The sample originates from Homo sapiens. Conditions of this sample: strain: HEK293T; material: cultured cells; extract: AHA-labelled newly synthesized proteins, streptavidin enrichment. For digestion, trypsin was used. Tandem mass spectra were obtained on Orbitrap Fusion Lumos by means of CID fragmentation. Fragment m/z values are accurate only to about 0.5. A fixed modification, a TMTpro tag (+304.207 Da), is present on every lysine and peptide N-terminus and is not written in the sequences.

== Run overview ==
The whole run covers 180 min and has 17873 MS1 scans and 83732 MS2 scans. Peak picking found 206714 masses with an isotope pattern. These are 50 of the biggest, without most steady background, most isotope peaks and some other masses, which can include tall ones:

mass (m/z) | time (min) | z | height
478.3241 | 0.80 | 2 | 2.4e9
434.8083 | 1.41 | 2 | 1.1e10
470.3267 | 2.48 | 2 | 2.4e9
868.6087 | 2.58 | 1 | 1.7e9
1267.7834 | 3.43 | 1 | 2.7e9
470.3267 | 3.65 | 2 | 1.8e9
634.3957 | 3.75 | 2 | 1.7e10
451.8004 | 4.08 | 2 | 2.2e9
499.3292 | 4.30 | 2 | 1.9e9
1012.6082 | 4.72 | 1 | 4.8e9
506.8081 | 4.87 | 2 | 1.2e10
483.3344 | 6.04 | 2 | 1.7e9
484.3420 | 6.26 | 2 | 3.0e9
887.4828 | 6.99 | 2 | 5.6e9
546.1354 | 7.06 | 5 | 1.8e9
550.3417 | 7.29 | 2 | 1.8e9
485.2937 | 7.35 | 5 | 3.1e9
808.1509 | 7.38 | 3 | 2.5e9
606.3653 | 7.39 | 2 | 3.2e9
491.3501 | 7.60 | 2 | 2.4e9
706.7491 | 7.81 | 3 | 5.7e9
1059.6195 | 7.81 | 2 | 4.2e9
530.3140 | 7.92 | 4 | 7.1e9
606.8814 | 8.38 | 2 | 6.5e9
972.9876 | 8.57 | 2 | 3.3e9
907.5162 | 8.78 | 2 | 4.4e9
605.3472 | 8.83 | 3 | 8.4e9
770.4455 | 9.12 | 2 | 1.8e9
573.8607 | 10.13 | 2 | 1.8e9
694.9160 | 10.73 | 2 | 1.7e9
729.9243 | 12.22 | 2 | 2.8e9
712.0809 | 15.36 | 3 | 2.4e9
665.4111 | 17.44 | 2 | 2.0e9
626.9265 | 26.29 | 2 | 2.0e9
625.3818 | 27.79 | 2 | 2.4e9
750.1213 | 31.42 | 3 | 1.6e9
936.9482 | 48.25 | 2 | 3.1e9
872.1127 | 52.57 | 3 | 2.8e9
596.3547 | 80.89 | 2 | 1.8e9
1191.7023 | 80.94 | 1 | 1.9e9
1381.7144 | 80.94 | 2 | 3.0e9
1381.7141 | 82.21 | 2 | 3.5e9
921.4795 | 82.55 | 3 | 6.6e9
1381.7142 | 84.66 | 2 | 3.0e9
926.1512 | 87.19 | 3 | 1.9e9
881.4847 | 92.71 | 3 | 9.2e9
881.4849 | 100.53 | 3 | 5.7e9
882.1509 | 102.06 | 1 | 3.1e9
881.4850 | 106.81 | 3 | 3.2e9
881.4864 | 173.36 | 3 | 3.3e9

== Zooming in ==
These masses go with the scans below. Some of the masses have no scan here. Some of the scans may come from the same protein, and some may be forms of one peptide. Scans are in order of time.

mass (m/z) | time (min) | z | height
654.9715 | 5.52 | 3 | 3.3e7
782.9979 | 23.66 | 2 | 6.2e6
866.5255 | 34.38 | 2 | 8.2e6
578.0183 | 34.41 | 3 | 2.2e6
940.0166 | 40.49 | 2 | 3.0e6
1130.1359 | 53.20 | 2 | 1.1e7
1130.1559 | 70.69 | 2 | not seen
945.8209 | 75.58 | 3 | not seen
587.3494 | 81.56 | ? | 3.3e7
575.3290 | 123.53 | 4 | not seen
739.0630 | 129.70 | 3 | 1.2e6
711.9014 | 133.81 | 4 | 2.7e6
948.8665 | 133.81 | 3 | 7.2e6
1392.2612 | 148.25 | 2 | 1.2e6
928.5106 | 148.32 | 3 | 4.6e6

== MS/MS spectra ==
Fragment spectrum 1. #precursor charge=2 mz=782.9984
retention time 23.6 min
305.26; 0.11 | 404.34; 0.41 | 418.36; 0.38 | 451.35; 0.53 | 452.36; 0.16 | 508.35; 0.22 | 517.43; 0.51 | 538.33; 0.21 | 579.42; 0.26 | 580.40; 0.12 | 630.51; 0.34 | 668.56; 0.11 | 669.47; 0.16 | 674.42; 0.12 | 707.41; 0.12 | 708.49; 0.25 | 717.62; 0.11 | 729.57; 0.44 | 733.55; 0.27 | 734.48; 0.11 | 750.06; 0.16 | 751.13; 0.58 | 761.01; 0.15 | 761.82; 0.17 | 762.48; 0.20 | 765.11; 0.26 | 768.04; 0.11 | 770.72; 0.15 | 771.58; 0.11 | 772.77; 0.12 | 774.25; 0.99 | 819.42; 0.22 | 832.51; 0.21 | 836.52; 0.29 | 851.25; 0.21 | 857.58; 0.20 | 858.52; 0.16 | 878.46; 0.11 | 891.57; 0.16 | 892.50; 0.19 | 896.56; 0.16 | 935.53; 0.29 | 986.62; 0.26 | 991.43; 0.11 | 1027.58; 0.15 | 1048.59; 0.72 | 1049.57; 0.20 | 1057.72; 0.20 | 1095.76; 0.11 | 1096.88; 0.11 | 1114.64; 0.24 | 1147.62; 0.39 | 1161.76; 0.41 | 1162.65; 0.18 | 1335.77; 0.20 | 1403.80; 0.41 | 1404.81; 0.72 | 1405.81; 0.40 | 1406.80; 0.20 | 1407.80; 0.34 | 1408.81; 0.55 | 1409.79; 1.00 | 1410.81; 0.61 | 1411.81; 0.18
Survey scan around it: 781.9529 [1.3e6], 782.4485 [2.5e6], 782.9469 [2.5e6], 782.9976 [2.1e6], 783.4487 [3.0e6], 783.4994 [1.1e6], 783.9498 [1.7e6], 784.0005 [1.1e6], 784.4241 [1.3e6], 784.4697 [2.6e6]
Candidate: VILVQEAGK
Est. probability: 0.99
Other contenders: none
Protein: Protein ECT2 (ECT2, Q9H8V3)
Peak labels:
305.26; 0.11 ? | 404.34; 0.41 b1 | 418.36; 0.38 ? | 451.35; 0.53 y1 | 452.36; 0.16 y1+i | 508.35; 0.22 y2 | 517.43; 0.51 b2 | 538.33; 0.21 ? | 579.42; 0.26 y3 | 580.40; 0.12 y3+i | 630.51; 0.34 b3 | 668.56; 0.11 ? | 669.47; 0.16 ? | 674.42; 0.12 ? | 707.41; 0.12 ? | 708.49; 0.25 y4 | 717.62; 0.11 ? | 729.57; 0.44 b4 | 733.55; 0.27 ? | 734.48; 0.11 ? | 750.06; 0.16 ? | 751.13; 0.58 ? | 761.01; 0.15 ? | 761.82; 0.17 ? | 762.48; 0.20 ? | 765.11; 0.26 ? | 768.04; 0.11 ? | 770.72; 0.15 ? | 771.58; 0.11 ? | 772.77; 0.12 ? | 774.25; 0.99 precursor-H2O^2 | 819.42; 0.22 ? | 832.51; 0.21 ? | 836.52; 0.29 y5 | 851.25; 0.21 ? | 857.58; 0.20 b5 | 858.52; 0.16 ? | 878.46; 0.11 ? | 891.57; 0.16 ? | 892.50; 0.19 ? | 896.56; 0.16 ? | 935.53; 0.29 y6 | 986.62; 0.26 b6 | 991.43; 0.11 ? | 1027.58; 0.15 ? | 1048.59; 0.72 y7 | 1049.57; 0.20 y7+i | 1057.72; 0.20 b7 | 1095.76; 0.11 ? | 1096.88; 0.11 ? | 1114.64; 0.24 b8 | 1147.62; 0.39 ? | 1161.76; 0.41 y8 | 1162.65; 0.18 y8+i | 1335.77; 0.20 ? | 1403.80; 0.41 ? | 1404.81; 0.72 ? | 1405.81; 0.40 ? | 1406.80; 0.20 ? | 1407.80; 0.34 ? | 1408.81; 0.55 ? | 1409.79; 1.00 ? | 1410.81; 0.61 ? | 1411.81; 0.18 ?

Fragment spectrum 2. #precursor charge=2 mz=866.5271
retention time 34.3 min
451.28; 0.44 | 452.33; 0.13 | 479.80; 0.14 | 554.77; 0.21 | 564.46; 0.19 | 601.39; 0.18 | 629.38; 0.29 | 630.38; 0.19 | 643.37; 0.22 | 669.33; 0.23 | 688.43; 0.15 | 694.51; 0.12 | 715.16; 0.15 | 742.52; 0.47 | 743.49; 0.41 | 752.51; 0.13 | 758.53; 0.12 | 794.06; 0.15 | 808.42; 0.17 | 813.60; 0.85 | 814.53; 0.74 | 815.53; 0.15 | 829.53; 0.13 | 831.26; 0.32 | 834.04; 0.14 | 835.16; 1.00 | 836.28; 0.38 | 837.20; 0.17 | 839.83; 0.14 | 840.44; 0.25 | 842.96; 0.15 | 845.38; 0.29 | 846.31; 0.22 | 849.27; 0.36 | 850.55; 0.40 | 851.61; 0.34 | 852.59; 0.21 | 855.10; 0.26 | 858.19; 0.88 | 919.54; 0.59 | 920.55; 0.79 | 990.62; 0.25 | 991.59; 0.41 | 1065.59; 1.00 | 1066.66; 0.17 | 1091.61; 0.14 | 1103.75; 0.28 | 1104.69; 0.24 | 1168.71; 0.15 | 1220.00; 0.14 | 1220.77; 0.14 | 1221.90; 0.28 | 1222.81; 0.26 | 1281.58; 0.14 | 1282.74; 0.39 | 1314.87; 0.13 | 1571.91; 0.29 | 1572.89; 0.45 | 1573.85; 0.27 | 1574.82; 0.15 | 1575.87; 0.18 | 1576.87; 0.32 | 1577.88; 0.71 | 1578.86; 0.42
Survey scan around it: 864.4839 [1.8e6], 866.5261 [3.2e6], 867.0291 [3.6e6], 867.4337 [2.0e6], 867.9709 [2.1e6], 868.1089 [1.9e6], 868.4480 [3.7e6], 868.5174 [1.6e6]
Candidate: GGPILAPEEIK
Est. probability: 0.99
Other contenders: none
Protein: Protein ECT2 (ECT2, Q9H8V3)
Peak labels:
451.28; 0.44 y1 | 452.33; 0.13 y1+i | 479.80; 0.14 ? | 554.77; 0.21 ? | 564.46; 0.19 y2 | 601.39; 0.18 a4 | 629.38; 0.29 b4 | 630.38; 0.19 ? | 643.37; 0.22 ? | 669.33; 0.23 ? | 688.43; 0.15 ? | 694.51; 0.12 ? | 715.16; 0.15 ? | 742.52; 0.47 b5 | 743.49; 0.41 ? | 752.51; 0.13 ? | 758.53; 0.12 ? | 794.06; 0.15 ? | 808.42; 0.17 ? | 813.60; 0.85 b6 | 814.53; 0.74 ? | 815.53; 0.15 ? | 829.53; 0.13 ? | 831.26; 0.32 ? | 834.04; 0.14 ? | 835.16; 1.00 ? | 836.28; 0.38 ? | 837.20; 0.17 ? | 839.83; 0.14 ? | 840.44; 0.25 ? | 842.96; 0.15 ? | 845.38; 0.29 ? | 846.31; 0.22 ? | 849.27; 0.36 ? | 850.55; 0.40 ? | 851.61; 0.34 ? | 852.59; 0.21 ? | 855.10; 0.26 ? | 858.19; 0.88 ? | 919.54; 0.59 y5 | 920.55; 0.79 ? | 990.62; 0.25 y6 | 991.59; 0.41 ? | 1065.59; 1.00 ? | 1066.66; 0.17 ? | 1091.61; 0.14 ? | 1103.75; 0.28 y7 | 1104.69; 0.24 y7+i | 1168.71; 0.15 b9 | 1220.00; 0.14 ? | 1220.77; 0.14 ? | 1221.90; 0.28 ? | 1222.81; 0.26 ? | 1281.58; 0.14 ? | 1282.74; 0.39 ? | 1314.87; 0.13 ? | 1571.91; 0.29 ? | 1572.89; 0.45 ? | 1573.85; 0.27 ? | 1574.82; 0.15 ? | 1575.87; 0.18 ? | 1576.87; 0.32 ? | 1577.88; 0.71 ? | 1578.86; 0.42 ?

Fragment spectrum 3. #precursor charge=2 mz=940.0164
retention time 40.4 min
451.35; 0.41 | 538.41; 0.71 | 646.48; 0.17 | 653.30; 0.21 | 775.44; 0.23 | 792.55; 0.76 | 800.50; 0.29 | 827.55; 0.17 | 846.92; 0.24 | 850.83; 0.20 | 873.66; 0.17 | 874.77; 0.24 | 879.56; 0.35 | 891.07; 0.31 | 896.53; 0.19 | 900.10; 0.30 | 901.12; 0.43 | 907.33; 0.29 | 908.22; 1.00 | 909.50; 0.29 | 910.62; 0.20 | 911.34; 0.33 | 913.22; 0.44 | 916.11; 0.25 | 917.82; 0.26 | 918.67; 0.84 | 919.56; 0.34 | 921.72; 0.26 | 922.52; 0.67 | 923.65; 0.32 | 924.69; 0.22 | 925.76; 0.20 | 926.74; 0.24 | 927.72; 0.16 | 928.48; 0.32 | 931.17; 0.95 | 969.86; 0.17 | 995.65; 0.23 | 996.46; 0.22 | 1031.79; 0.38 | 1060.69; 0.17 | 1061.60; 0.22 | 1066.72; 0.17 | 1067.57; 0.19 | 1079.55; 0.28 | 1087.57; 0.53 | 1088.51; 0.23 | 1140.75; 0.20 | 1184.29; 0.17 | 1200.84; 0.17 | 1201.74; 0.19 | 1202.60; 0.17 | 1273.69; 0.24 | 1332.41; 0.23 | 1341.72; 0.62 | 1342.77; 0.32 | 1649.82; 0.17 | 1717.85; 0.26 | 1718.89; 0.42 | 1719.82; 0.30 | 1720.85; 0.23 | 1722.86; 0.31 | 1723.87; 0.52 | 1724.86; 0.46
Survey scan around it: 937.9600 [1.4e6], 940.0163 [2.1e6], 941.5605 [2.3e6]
Candidate: TSLADSSIFDSK
Est. probability: 0.99
Other contenders: none
Protein: Protein ECT2 (ECT2, Q9H8V3)
Peak labels:
451.35; 0.41 y1 | 538.41; 0.71 y2 | 646.48; 0.17 ? | 653.30; 0.21 y3 | 775.44; 0.23 ? | 792.55; 0.76 b5 | 800.50; 0.29 y4 | 827.55; 0.17 ? | 846.92; 0.24 ? | 850.83; 0.20 ? | 873.66; 0.17 ? | 874.77; 0.24 ? | 879.56; 0.35 b6 | 891.07; 0.31 ? | 896.53; 0.19 y5-NH3 | 900.10; 0.30 ? | 901.12; 0.43 ? | 907.33; 0.29 ? | 908.22; 1.00 ? | 909.50; 0.29 ? | 910.62; 0.20 ? | 911.34; 0.33 ? | 913.22; 0.44 ? | 916.11; 0.25 ? | 917.82; 0.26 ? | 918.67; 0.84 ? | 919.56; 0.34 ? | 921.72; 0.26 ? | 922.52; 0.67 ? | 923.65; 0.32 ? | 924.69; 0.22 ? | 925.76; 0.20 ? | 926.74; 0.24 ? | 927.72; 0.16 ? | 928.48; 0.32 ? | 931.17; 0.95 precursor-H2O^2 | 969.86; 0.17 ? | 995.65; 0.23 ? | 996.46; 0.22 ? | 1031.79; 0.38 ? | 1060.69; 0.17 ? | 1061.60; 0.22 b8-H2O | 1066.72; 0.17 ? | 1067.57; 0.19 ? | 1079.55; 0.28 b8 | 1087.57; 0.53 y7 | 1088.51; 0.23 y7+i | 1140.75; 0.20 ? | 1184.29; 0.17 ? | 1200.84; 0.17 ? | 1201.74; 0.19 ? | 1202.60; 0.17 ? | 1273.69; 0.24 y9 | 1332.41; 0.23 ? | 1341.72; 0.62 b10 | 1342.77; 0.32 b10+i | 1649.82; 0.17 ? | 1717.85; 0.26 ? | 1718.89; 0.42 ? | 1719.82; 0.30 ? | 1720.85; 0.23 ? | 1722.86; 0.31 ? | 1723.87; 0.52 ? | 1724.86; 0.46 ?

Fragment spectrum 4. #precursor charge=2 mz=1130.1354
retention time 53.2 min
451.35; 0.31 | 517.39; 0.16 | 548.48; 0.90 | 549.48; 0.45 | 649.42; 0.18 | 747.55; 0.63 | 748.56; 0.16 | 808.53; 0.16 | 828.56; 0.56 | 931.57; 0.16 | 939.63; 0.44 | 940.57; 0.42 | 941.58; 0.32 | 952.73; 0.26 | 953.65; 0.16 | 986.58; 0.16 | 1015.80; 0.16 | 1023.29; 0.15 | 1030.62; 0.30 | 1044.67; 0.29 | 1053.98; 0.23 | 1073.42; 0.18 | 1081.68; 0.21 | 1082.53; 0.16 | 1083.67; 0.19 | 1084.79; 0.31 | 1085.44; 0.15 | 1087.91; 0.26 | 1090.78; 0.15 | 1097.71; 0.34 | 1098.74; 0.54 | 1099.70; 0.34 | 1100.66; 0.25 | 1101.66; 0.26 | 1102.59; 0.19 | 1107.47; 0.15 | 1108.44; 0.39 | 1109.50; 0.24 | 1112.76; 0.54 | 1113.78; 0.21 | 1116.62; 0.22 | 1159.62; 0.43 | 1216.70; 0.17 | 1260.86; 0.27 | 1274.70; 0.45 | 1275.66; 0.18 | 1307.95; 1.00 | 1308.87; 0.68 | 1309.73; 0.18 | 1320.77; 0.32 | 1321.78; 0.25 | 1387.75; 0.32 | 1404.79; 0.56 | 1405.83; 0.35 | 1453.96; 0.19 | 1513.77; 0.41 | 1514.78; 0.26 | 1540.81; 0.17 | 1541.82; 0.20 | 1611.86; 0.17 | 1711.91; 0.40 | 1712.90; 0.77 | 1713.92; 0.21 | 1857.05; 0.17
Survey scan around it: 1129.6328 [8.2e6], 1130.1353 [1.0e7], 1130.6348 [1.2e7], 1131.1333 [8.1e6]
Candidate: VLTTGYWPTQ(+0.98)SATPK
Est. probability: 0.30
Other contenders: none
Protein: Cullin-3 (CUL3, Q13618), if the peptide is right
Peak labels:
451.35; 0.31 y1 | 517.39; 0.16 b2 | 548.48; 0.90 y2 | 549.48; 0.45 ? | 649.42; 0.18 y3 | 747.55; 0.63 ? | 748.56; 0.16 ? | 808.53; 0.16 ? | 828.56; 0.56 ? | 931.57; 0.16 ? | 939.63; 0.44 b6 | 940.57; 0.42 ? | 941.58; 0.32 ? | 952.73; 0.26 ? | 953.65; 0.16 ? | 986.58; 0.16 ? | 1015.80; 0.16 ? | 1023.29; 0.15 ? | 1030.62; 0.30 ? | 1044.67; 0.29 ? | 1053.98; 0.23 ? | 1073.42; 0.18 ? | 1081.68; 0.21 ? | 1082.53; 0.16 ? | 1083.67; 0.19 ? | 1084.79; 0.31 ? | 1085.44; 0.15 ? | 1087.91; 0.26 ? | 1090.78; 0.15 ? | 1097.71; 0.34 ? | 1098.74; 0.54 ? | 1099.70; 0.34 ? | 1100.66; 0.25 ? | 1101.66; 0.26 ? | 1102.59; 0.19 ? | 1107.47; 0.15 ? | 1108.44; 0.39 ? | 1109.50; 0.24 ? | 1112.76; 0.54 ? | 1113.78; 0.21 ? | 1116.62; 0.22 y8-H2O | 1159.62; 0.43 ? | 1216.70; 0.17 ? | 1260.86; 0.27 ? | 1274.70; 0.45 ? | 1275.66; 0.18 ? | 1307.95; 1.00 ? | 1308.87; 0.68 ? | 1309.73; 0.18 ? | 1320.77; 0.32 y9 | 1321.78; 0.25 y9+i | 1387.75; 0.32 ? | 1404.79; 0.56 ? | 1405.83; 0.35 ? | 1453.96; 0.19 ? | 1513.77; 0.41 ? | 1514.78; 0.26 ? | 1540.81; 0.17 y11 | 1541.82; 0.20 y11+i | 1611.86; 0.17 ? | 1711.91; 0.40 b13 | 1712.90; 0.77 ? | 1713.92; 0.21 ? | 1857.05; 0.17 ?

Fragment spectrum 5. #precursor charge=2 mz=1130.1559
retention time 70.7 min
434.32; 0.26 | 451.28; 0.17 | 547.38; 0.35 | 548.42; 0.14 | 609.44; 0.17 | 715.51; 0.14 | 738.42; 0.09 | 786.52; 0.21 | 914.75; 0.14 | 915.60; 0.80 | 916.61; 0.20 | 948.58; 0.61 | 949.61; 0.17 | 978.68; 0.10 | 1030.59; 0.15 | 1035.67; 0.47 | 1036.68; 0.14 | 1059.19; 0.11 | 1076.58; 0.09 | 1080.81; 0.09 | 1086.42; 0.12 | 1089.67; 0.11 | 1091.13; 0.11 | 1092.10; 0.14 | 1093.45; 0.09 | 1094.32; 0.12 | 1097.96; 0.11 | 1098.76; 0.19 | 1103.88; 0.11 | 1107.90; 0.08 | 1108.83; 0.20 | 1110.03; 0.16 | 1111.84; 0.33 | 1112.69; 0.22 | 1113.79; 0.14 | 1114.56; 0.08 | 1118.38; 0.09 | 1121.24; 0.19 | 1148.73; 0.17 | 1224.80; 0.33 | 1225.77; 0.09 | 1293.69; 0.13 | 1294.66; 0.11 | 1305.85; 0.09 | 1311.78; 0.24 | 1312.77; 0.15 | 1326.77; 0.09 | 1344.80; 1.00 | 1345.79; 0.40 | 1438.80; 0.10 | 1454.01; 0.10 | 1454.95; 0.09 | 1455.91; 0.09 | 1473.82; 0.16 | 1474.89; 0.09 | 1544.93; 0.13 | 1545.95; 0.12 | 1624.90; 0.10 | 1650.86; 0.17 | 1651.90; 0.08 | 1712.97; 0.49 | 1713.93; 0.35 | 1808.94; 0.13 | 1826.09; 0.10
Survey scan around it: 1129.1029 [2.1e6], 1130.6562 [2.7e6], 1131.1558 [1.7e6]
Candidate: ELPAAEPVLSPLEGTK
Est. probability: 0.99
Other contenders: none
Protein: Polymerase delta-interacting protein 3 (POLDIP3, Q9BY77)
Peak labels:
434.32; 0.26 b1 | 451.28; 0.17 y1 | 547.38; 0.35 b2 | 548.42; 0.14 b2+i | 609.44; 0.17 y3 | 715.51; 0.14 b4 | 738.42; 0.09 y4 | 786.52; 0.21 b5 | 914.75; 0.14 ? | 915.60; 0.80 b6 | 916.61; 0.20 b6+i | 948.58; 0.61 y6 | 949.61; 0.17 y6+i | 978.68; 0.10 ? | 1030.59; 0.15 ? | 1035.67; 0.47 y7 | 1036.68; 0.14 y7+i | 1059.19; 0.11 ? | 1076.58; 0.09 ? | 1080.81; 0.09 ? | 1086.42; 0.12 ? | 1089.67; 0.11 ? | 1091.13; 0.11 ? | 1092.10; 0.14 ? | 1093.45; 0.09 ? | 1094.32; 0.12 ? | 1097.96; 0.11 ? | 1098.76; 0.19 ? | 1103.88; 0.11 ? | 1107.90; 0.08 ? | 1108.83; 0.20 ? | 1110.03; 0.16 ? | 1111.84; 0.33 b8 | 1112.69; 0.22 b8+i | 1113.79; 0.14 ? | 1114.56; 0.08 ? | 1118.38; 0.09 ? | 1121.24; 0.19 precursor-H2O^2 | 1148.73; 0.17 y8 | 1224.80; 0.33 b9 | 1225.77; 0.09 b9+i | 1293.69; 0.13 b10-H2O | 1294.66; 0.11 b10-H2O+i | 1305.85; 0.09 ? | 1311.78; 0.24 b10 | 1312.77; 0.15 b10+i | 1326.77; 0.09 ? | 1344.80; 1.00 y10 | 1345.79; 0.40 y10+i | 1438.80; 0.10 ? | 1454.01; 0.10 ? | 1454.95; 0.09 ? | 1455.91; 0.09 ? | 1473.82; 0.16 y11 | 1474.89; 0.09 y11+i | 1544.93; 0.13 y12 | 1545.95; 0.12 y12+i | 1624.90; 0.10 ? | 1650.86; 0.17 b13 | 1651.90; 0.08 b13+i | 1712.97; 0.49 y14 | 1713.93; 0.35 y14+i | 1808.94; 0.13 b15 | 1826.09; 0.10 y15

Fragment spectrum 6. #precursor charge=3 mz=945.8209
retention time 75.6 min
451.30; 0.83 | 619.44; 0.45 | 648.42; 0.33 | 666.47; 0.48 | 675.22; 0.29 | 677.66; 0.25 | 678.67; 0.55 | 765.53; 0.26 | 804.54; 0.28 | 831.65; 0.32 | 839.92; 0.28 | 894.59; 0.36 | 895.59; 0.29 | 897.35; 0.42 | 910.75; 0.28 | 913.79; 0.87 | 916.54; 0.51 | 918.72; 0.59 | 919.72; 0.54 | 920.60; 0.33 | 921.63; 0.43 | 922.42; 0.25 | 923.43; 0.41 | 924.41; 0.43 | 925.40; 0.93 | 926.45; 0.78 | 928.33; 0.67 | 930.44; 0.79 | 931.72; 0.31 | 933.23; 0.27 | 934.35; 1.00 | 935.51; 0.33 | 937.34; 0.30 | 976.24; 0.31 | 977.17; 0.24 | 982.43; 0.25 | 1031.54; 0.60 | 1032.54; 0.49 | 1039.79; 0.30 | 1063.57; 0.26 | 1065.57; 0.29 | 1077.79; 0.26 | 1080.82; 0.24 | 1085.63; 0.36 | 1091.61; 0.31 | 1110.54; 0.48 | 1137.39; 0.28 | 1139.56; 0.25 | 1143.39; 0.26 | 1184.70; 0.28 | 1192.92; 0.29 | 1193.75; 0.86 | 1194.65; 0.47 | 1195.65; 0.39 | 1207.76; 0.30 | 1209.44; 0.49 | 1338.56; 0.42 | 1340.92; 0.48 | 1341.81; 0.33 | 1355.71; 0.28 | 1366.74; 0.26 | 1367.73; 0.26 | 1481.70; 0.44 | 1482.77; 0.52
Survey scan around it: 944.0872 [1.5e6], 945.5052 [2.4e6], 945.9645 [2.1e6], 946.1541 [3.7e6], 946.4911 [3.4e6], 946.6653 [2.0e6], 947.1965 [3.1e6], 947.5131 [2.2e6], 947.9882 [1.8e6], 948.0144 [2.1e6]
Candidate: ADAENLIYTADPESFEVNTK
Est. probability: 0.99
Other contenders: none
Protein: Protein ECT2 (ECT2, Q9H8V3)
Peak labels:
451.30; 0.83 y1 | 619.44; 0.45 ? | 648.42; 0.33 ? | 666.47; 0.48 y3 | 675.22; 0.29 ? | 677.66; 0.25 ? | 678.67; 0.55 ? | 765.53; 0.26 y4 | 804.54; 0.28 ? | 831.65; 0.32 ? | 839.92; 0.28 ? | 894.59; 0.36 y5 | 895.59; 0.29 ? | 897.35; 0.42 ? | 910.75; 0.28 ? | 913.79; 0.87 ? | 916.54; 0.51 ? | 918.72; 0.59 ? | 919.72; 0.54 ? | 920.60; 0.33 ? | 921.63; 0.43 ? | 922.42; 0.25 ? | 923.43; 0.41 ? | 924.41; 0.43 ? | 925.40; 0.93 ? | 926.45; 0.78 ? | 928.33; 0.67 ? | 930.44; 0.79 ? | 931.72; 0.31 ? | 933.23; 0.27 ? | 934.35; 1.00 ? | 935.51; 0.33 ? | 937.34; 0.30 ? | 976.24; 0.31 ? | 977.17; 0.24 ? | 982.43; 0.25 ? | 1031.54; 0.60 b7 | 1032.54; 0.49 b7+i | 1039.79; 0.30 ? | 1063.57; 0.26 ? | 1065.57; 0.29 ? | 1077.79; 0.26 ? | 1080.82; 0.24 ? | 1085.63; 0.36 b17^2 | 1091.61; 0.31 ? | 1110.54; 0.48 ? | 1137.39; 0.28 y17^2 | 1139.56; 0.25 ? | 1143.39; 0.26 ? | 1184.70; 0.28 ? | 1192.92; 0.29 b19^2 | 1193.75; 0.86 ? | 1194.65; 0.47 ? | 1195.65; 0.39 ? | 1207.76; 0.30 ? | 1209.44; 0.49 ? | 1338.56; 0.42 ? | 1340.92; 0.48 ? | 1341.81; 0.33 ? | 1355.71; 0.28 ? | 1366.74; 0.26 b10 | 1367.73; 0.26 b10+i | 1481.70; 0.44 b11 | 1482.77; 0.52 ?

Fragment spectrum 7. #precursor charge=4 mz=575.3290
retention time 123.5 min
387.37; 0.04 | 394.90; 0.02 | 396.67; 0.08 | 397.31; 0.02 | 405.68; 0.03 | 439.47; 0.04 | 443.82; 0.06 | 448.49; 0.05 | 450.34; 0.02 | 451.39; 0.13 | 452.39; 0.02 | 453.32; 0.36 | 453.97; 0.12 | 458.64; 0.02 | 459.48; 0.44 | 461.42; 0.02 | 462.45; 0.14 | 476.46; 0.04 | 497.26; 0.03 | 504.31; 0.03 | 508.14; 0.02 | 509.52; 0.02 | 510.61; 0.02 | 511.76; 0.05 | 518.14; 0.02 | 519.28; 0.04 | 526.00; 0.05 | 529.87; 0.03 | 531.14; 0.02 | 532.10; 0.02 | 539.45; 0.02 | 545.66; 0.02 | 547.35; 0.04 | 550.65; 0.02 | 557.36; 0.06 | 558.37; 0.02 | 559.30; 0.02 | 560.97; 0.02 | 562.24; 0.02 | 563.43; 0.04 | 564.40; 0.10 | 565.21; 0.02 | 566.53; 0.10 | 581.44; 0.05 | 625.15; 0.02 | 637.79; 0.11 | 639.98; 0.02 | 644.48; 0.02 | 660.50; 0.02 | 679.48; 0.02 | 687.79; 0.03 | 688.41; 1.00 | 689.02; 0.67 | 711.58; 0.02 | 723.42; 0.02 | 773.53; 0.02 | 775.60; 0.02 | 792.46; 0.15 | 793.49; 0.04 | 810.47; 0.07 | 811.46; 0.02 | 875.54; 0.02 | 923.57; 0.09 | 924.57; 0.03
Candidate: TIFGSIPDIFDVHTK
Est. probability: 0.99
Other contenders: none
Protein: Protein ECT2 (ECT2, Q9H8V3)
Peak labels:
387.37; 0.04 ? | 394.90; 0.02 ? | 396.67; 0.08 ? | 397.31; 0.02 ? | 405.68; 0.03 ? | 439.47; 0.04 ? | 443.82; 0.06 ? | 448.49; 0.05 ? | 450.34; 0.02 ? | 451.39; 0.13 y1 | 452.39; 0.02 ? | 453.32; 0.36 ? | 453.97; 0.12 ? | 458.64; 0.02 ? | 459.48; 0.44 y9^3 | 461.42; 0.02 ? | 462.45; 0.14 b6^2 | 476.46; 0.04 ? | 497.26; 0.03 ? | 504.31; 0.03 ? | 508.14; 0.02 ? | 509.52; 0.02 ? | 510.61; 0.02 ? | 511.76; 0.05 ? | 518.14; 0.02 ? | 519.28; 0.04 b2 | 526.00; 0.05 ? | 529.87; 0.03 ? | 531.14; 0.02 ? | 532.10; 0.02 ? | 539.45; 0.02 ? | 545.66; 0.02 ? | 547.35; 0.04 ? | 550.65; 0.02 ? | 557.36; 0.06 ? | 558.37; 0.02 ? | 559.30; 0.02 ? | 560.97; 0.02 ? | 562.24; 0.02 ? | 563.43; 0.04 ? | 564.40; 0.10 ? | 565.21; 0.02 ? | 566.53; 0.10 ? | 581.44; 0.05 ? | 625.15; 0.02 ? | 637.79; 0.11 ? | 639.98; 0.02 ? | 644.48; 0.02 ? | 660.50; 0.02 ? | 679.48; 0.02 ? | 687.79; 0.03 ? | 688.41; 1.00 y9^2 | 689.02; 0.67 ? | 711.58; 0.02 ? | 723.42; 0.02 ? | 773.53; 0.02 ? | 775.60; 0.02 ? | 792.46; 0.15 b5-H2O | 793.49; 0.04 b5-H2O+i | 810.47; 0.07 b5 | 811.46; 0.02 b5+i | 875.54; 0.02 ? | 923.57; 0.09 b6 | 924.57; 0.03 ?

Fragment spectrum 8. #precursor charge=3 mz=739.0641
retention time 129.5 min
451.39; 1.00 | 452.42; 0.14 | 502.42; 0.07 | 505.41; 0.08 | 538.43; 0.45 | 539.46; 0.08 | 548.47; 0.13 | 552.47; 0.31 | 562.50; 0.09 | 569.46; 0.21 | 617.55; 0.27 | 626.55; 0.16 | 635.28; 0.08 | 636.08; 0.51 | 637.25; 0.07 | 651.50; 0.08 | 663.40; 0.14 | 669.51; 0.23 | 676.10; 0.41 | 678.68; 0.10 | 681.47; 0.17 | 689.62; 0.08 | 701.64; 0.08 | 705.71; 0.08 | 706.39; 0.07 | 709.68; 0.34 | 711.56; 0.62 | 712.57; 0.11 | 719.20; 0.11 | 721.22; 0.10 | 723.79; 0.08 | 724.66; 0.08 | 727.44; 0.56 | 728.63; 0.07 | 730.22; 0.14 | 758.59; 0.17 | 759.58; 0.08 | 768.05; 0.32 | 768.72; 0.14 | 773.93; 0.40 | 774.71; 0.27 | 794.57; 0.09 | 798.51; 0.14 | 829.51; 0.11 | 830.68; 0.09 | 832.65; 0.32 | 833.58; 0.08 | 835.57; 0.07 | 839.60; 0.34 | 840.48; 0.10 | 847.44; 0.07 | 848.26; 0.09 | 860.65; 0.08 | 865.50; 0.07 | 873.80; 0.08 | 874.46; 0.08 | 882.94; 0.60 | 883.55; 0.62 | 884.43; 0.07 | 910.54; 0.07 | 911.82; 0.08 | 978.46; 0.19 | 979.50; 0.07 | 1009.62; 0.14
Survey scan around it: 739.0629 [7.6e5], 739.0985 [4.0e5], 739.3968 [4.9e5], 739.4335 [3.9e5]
Candidate: TYPPFVNFFEMSK
Est. probability: 0.90
Other contenders: none
Protein: Protein ECT2 (ECT2, Q9H8V3)
Peak labels:
451.39; 1.00 y1 | 452.42; 0.14 y1+i | 502.42; 0.07 ? | 505.41; 0.08 b6^2 | 538.43; 0.45 y2 | 539.46; 0.08 y2+i | 548.47; 0.13 ? | 552.47; 0.31 ? | 562.50; 0.09 b7^2 | 569.46; 0.21 b2 | 617.55; 0.27 ? | 626.55; 0.16 ? | 635.28; 0.08 ? | 636.08; 0.51 b8^2 | 637.25; 0.07 ? | 651.50; 0.08 y3-H2O | 663.40; 0.14 ? | 669.51; 0.23 y3 | 676.10; 0.41 ? | 678.68; 0.10 ? | 681.47; 0.17 ? | 689.62; 0.08 ? | 701.64; 0.08 ? | 705.71; 0.08 ? | 706.39; 0.07 ? | 709.68; 0.34 b9^2 | 711.56; 0.62 ? | 712.57; 0.11 ? | 719.20; 0.11 ? | 721.22; 0.10 ? | 723.79; 0.08 ? | 724.66; 0.08 ? | 727.44; 0.56 ? | 728.63; 0.07 ? | 730.22; 0.14 ? | 758.59; 0.17 ? | 759.58; 0.08 ? | 768.05; 0.32 ? | 768.72; 0.14 ? | 773.93; 0.40 b10^2 | 774.71; 0.27 ? | 794.57; 0.09 ? | 798.51; 0.14 y4 | 829.51; 0.11 ? | 830.68; 0.09 ? | 832.65; 0.32 ? | 833.58; 0.08 ? | 835.57; 0.07 ? | 839.60; 0.34 b11^2 | 840.48; 0.10 ? | 847.44; 0.07 ? | 848.26; 0.09 ? | 860.65; 0.08 ? | 865.50; 0.07 ? | 873.80; 0.08 ? | 874.46; 0.08 ? | 882.94; 0.60 b12^2 | 883.55; 0.62 ? | 884.43; 0.07 ? | 910.54; 0.07 b5 | 911.82; 0.08 ? | 978.46; 0.19 ? | 979.50; 0.07 ? | 1009.62; 0.14 b6

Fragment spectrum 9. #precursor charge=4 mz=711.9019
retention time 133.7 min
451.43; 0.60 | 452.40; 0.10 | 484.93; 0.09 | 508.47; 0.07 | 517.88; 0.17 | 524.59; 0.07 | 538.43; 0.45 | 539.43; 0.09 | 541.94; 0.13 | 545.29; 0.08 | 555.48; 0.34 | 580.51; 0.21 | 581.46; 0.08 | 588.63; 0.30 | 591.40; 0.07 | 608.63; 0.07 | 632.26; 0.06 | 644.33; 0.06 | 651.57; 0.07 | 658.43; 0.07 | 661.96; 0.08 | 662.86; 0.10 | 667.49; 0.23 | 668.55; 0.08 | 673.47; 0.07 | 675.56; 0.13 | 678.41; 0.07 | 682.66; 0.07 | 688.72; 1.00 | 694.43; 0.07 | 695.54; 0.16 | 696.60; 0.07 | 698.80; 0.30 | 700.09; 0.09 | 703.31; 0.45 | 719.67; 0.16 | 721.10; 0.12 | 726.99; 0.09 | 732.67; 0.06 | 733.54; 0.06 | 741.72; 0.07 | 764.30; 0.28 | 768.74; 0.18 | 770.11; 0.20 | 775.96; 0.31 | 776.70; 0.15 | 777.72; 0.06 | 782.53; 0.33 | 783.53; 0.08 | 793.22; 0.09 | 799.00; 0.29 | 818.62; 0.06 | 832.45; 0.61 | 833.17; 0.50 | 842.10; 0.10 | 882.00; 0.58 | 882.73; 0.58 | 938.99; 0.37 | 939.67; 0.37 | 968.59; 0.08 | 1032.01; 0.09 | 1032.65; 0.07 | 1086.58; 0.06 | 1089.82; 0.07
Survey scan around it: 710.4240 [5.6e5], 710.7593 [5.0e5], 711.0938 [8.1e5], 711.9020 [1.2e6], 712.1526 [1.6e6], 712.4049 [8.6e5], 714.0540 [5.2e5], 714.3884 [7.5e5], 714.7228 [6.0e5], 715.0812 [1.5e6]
Candidate: IKDDLEDLIVNWDESK
Est. probability: 0.99
Other contenders: none
Protein: Protein ECT2 (ECT2, Q9H8V3)
Peak labels:
451.43; 0.60 y1 | 452.40; 0.10 y1+i | 484.93; 0.09 y5^2 | 508.47; 0.07 ? | 517.88; 0.17 ? | 524.59; 0.07 ? | 538.43; 0.45 y2 | 539.43; 0.09 y2+i | 541.94; 0.13 y6^2 | 545.29; 0.08 ? | 555.48; 0.34 ? | 580.51; 0.21 ? | 581.46; 0.08 ? | 588.63; 0.30 ? | 591.40; 0.07 y7^2 | 608.63; 0.07 ? | 632.26; 0.06 ? | 644.33; 0.06 ? | 651.57; 0.07 ? | 658.43; 0.07 ? | 661.96; 0.08 b6^2 | 662.86; 0.10 ? | 667.49; 0.23 y3 | 668.55; 0.08 y3+i | 673.47; 0.07 ? | 675.56; 0.13 ? | 678.41; 0.07 ? | 682.66; 0.07 ? | 688.72; 1.00 ? | 694.43; 0.07 ? | 695.54; 0.16 ? | 696.60; 0.07 ? | 698.80; 0.30 ? | 700.09; 0.09 ? | 703.31; 0.45 ? | 719.67; 0.16 b7^2 | 721.10; 0.12 ? | 726.99; 0.09 ? | 732.67; 0.06 ? | 733.54; 0.06 ? | 741.72; 0.07 ? | 764.30; 0.28 ? | 768.74; 0.18 ? | 770.11; 0.20 ? | 775.96; 0.31 b8^2 | 776.70; 0.15 ? | 777.72; 0.06 ? | 782.53; 0.33 y4 | 783.53; 0.08 y4+i | 793.22; 0.09 ? | 799.00; 0.29 ? | 818.62; 0.06 ? | 832.45; 0.61 b9^2 | 833.17; 0.50 ? | 842.10; 0.10 ? | 882.00; 0.58 b10^2 | 882.73; 0.58 ? | 938.99; 0.37 b11^2 | 939.67; 0.37 ? | 968.59; 0.08 y5 | 1032.01; 0.09 ? | 1032.65; 0.07 ? | 1086.58; 0.06 ? | 1089.82; 0.07 b13^2

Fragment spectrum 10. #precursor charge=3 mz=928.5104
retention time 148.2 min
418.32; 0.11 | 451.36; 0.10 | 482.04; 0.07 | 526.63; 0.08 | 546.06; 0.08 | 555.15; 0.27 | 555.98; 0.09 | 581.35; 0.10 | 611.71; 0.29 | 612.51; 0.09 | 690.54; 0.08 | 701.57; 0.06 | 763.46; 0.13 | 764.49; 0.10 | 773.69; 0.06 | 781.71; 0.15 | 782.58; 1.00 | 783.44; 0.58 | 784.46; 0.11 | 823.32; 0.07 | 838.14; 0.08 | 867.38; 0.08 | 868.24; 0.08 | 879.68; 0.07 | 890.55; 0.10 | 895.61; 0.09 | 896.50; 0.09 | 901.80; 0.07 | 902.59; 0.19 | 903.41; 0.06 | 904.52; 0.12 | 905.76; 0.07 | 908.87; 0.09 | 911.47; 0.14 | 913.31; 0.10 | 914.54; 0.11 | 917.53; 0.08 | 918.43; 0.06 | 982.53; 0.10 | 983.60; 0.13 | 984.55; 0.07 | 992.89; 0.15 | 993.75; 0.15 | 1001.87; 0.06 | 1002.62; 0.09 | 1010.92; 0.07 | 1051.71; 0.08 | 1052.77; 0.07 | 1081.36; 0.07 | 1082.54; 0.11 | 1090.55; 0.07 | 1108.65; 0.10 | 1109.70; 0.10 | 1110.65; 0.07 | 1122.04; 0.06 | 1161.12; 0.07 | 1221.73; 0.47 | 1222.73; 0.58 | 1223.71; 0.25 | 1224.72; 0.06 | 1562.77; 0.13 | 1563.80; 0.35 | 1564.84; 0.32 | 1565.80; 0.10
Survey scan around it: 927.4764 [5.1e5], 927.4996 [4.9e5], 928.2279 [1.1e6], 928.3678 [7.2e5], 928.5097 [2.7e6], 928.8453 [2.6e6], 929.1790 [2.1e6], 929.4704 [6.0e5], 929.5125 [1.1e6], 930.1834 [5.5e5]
Candidate: LSSTSSLAGIPSPSLVSLPSFFER
Est. probability: 0.99
Other contenders: none
Protein: Protein ECT2 (ECT2, Q9H8V3)
Peak labels:
418.32; 0.11 b1 | 451.36; 0.10 y3 | 482.04; 0.07 ? | 526.63; 0.08 ? | 546.06; 0.08 ? | 555.15; 0.27 ? | 555.98; 0.09 ? | 581.35; 0.10 y4-NH3 | 611.71; 0.29 ? | 612.51; 0.09 ? | 690.54; 0.08 ? | 701.57; 0.06 ? | 763.46; 0.13 ? | 764.49; 0.10 ? | 773.69; 0.06 ? | 781.71; 0.15 ? | 782.58; 1.00 ? | 783.44; 0.58 ? | 784.46; 0.11 ? | 823.32; 0.07 ? | 838.14; 0.08 ? | 867.38; 0.08 ? | 868.24; 0.08 ? | 879.68; 0.07 ? | 890.55; 0.10 ? | 895.61; 0.09 y7 | 896.50; 0.09 ? | 901.80; 0.07 b16^2 | 902.59; 0.19 y17^2 | 903.41; 0.06 ? | 904.52; 0.12 ? | 905.76; 0.07 ? | 908.87; 0.09 ? | 911.47; 0.14 ? | 913.31; 0.10 ? | 914.54; 0.11 ? | 917.53; 0.08 ? | 918.43; 0.06 ? | 982.53; 0.10 y8 | 983.60; 0.13 ? | 984.55; 0.07 ? | 992.89; 0.15 ? | 993.75; 0.15 ? | 1001.87; 0.06 b18^2 | 1002.62; 0.09 y19^2 | 1010.92; 0.07 ? | 1051.71; 0.08 b8 | 1052.77; 0.07 ? | 1081.36; 0.07 ? | 1082.54; 0.11 ? | 1090.55; 0.07 b9-H2O | 1108.65; 0.10 b9 | 1109.70; 0.10 ? | 1110.65; 0.07 ? | 1122.04; 0.06 ? | 1161.12; 0.07 ? | 1221.73; 0.47 b10 | 1222.73; 0.58 ? | 1223.71; 0.25 ? | 1224.72; 0.06 ? | 1562.77; 0.13 y14 | 1563.80; 0.35 ? | 1564.84; 0.32 ? | 1565.80; 0.10 ?

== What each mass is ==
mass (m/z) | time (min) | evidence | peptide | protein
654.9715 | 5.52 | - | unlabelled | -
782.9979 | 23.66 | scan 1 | VILVQEAGK | ECT2
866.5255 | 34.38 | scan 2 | GGPILAPEEIK | ECT2
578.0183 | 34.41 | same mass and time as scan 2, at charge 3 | GGPILAPEEIK | ECT2
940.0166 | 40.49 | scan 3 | TSLADSSIFDSK | ECT2
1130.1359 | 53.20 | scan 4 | VLTTGYWPTQ(+0.98)SATPK (only a guess) | CUL3, if the peptide is right
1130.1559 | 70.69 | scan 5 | ELPAAEPVLSPLEGTK | POLDIP3
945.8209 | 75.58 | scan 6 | ADAENLIYTADPESFEVNTK | ECT2
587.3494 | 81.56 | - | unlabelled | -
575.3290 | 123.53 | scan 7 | TIFGSIPDIFDVHTK | ECT2
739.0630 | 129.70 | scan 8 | TYPPFVNFFEMSK | ECT2
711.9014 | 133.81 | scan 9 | IKDDLEDLIVNWDESK | ECT2
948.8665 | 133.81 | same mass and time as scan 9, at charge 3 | IKDDLEDLIVNWDESK | ECT2
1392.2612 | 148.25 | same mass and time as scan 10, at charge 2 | LSSTSSLAGIPSPSLVSLPSFFER | ECT2
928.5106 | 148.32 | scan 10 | LSSTSSLAGIPSPSLVSLPSFFER | ECT2

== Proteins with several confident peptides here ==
- Scans 1, 2, 3, 6, 7, 8, 9 and 10: 8 peptides of Protein ECT2 (ECT2, Q9H8V3). These scans cover residues 14-25, 53-61, 489-530, 546-558, 798-817 and 878-901 of its 914 residues.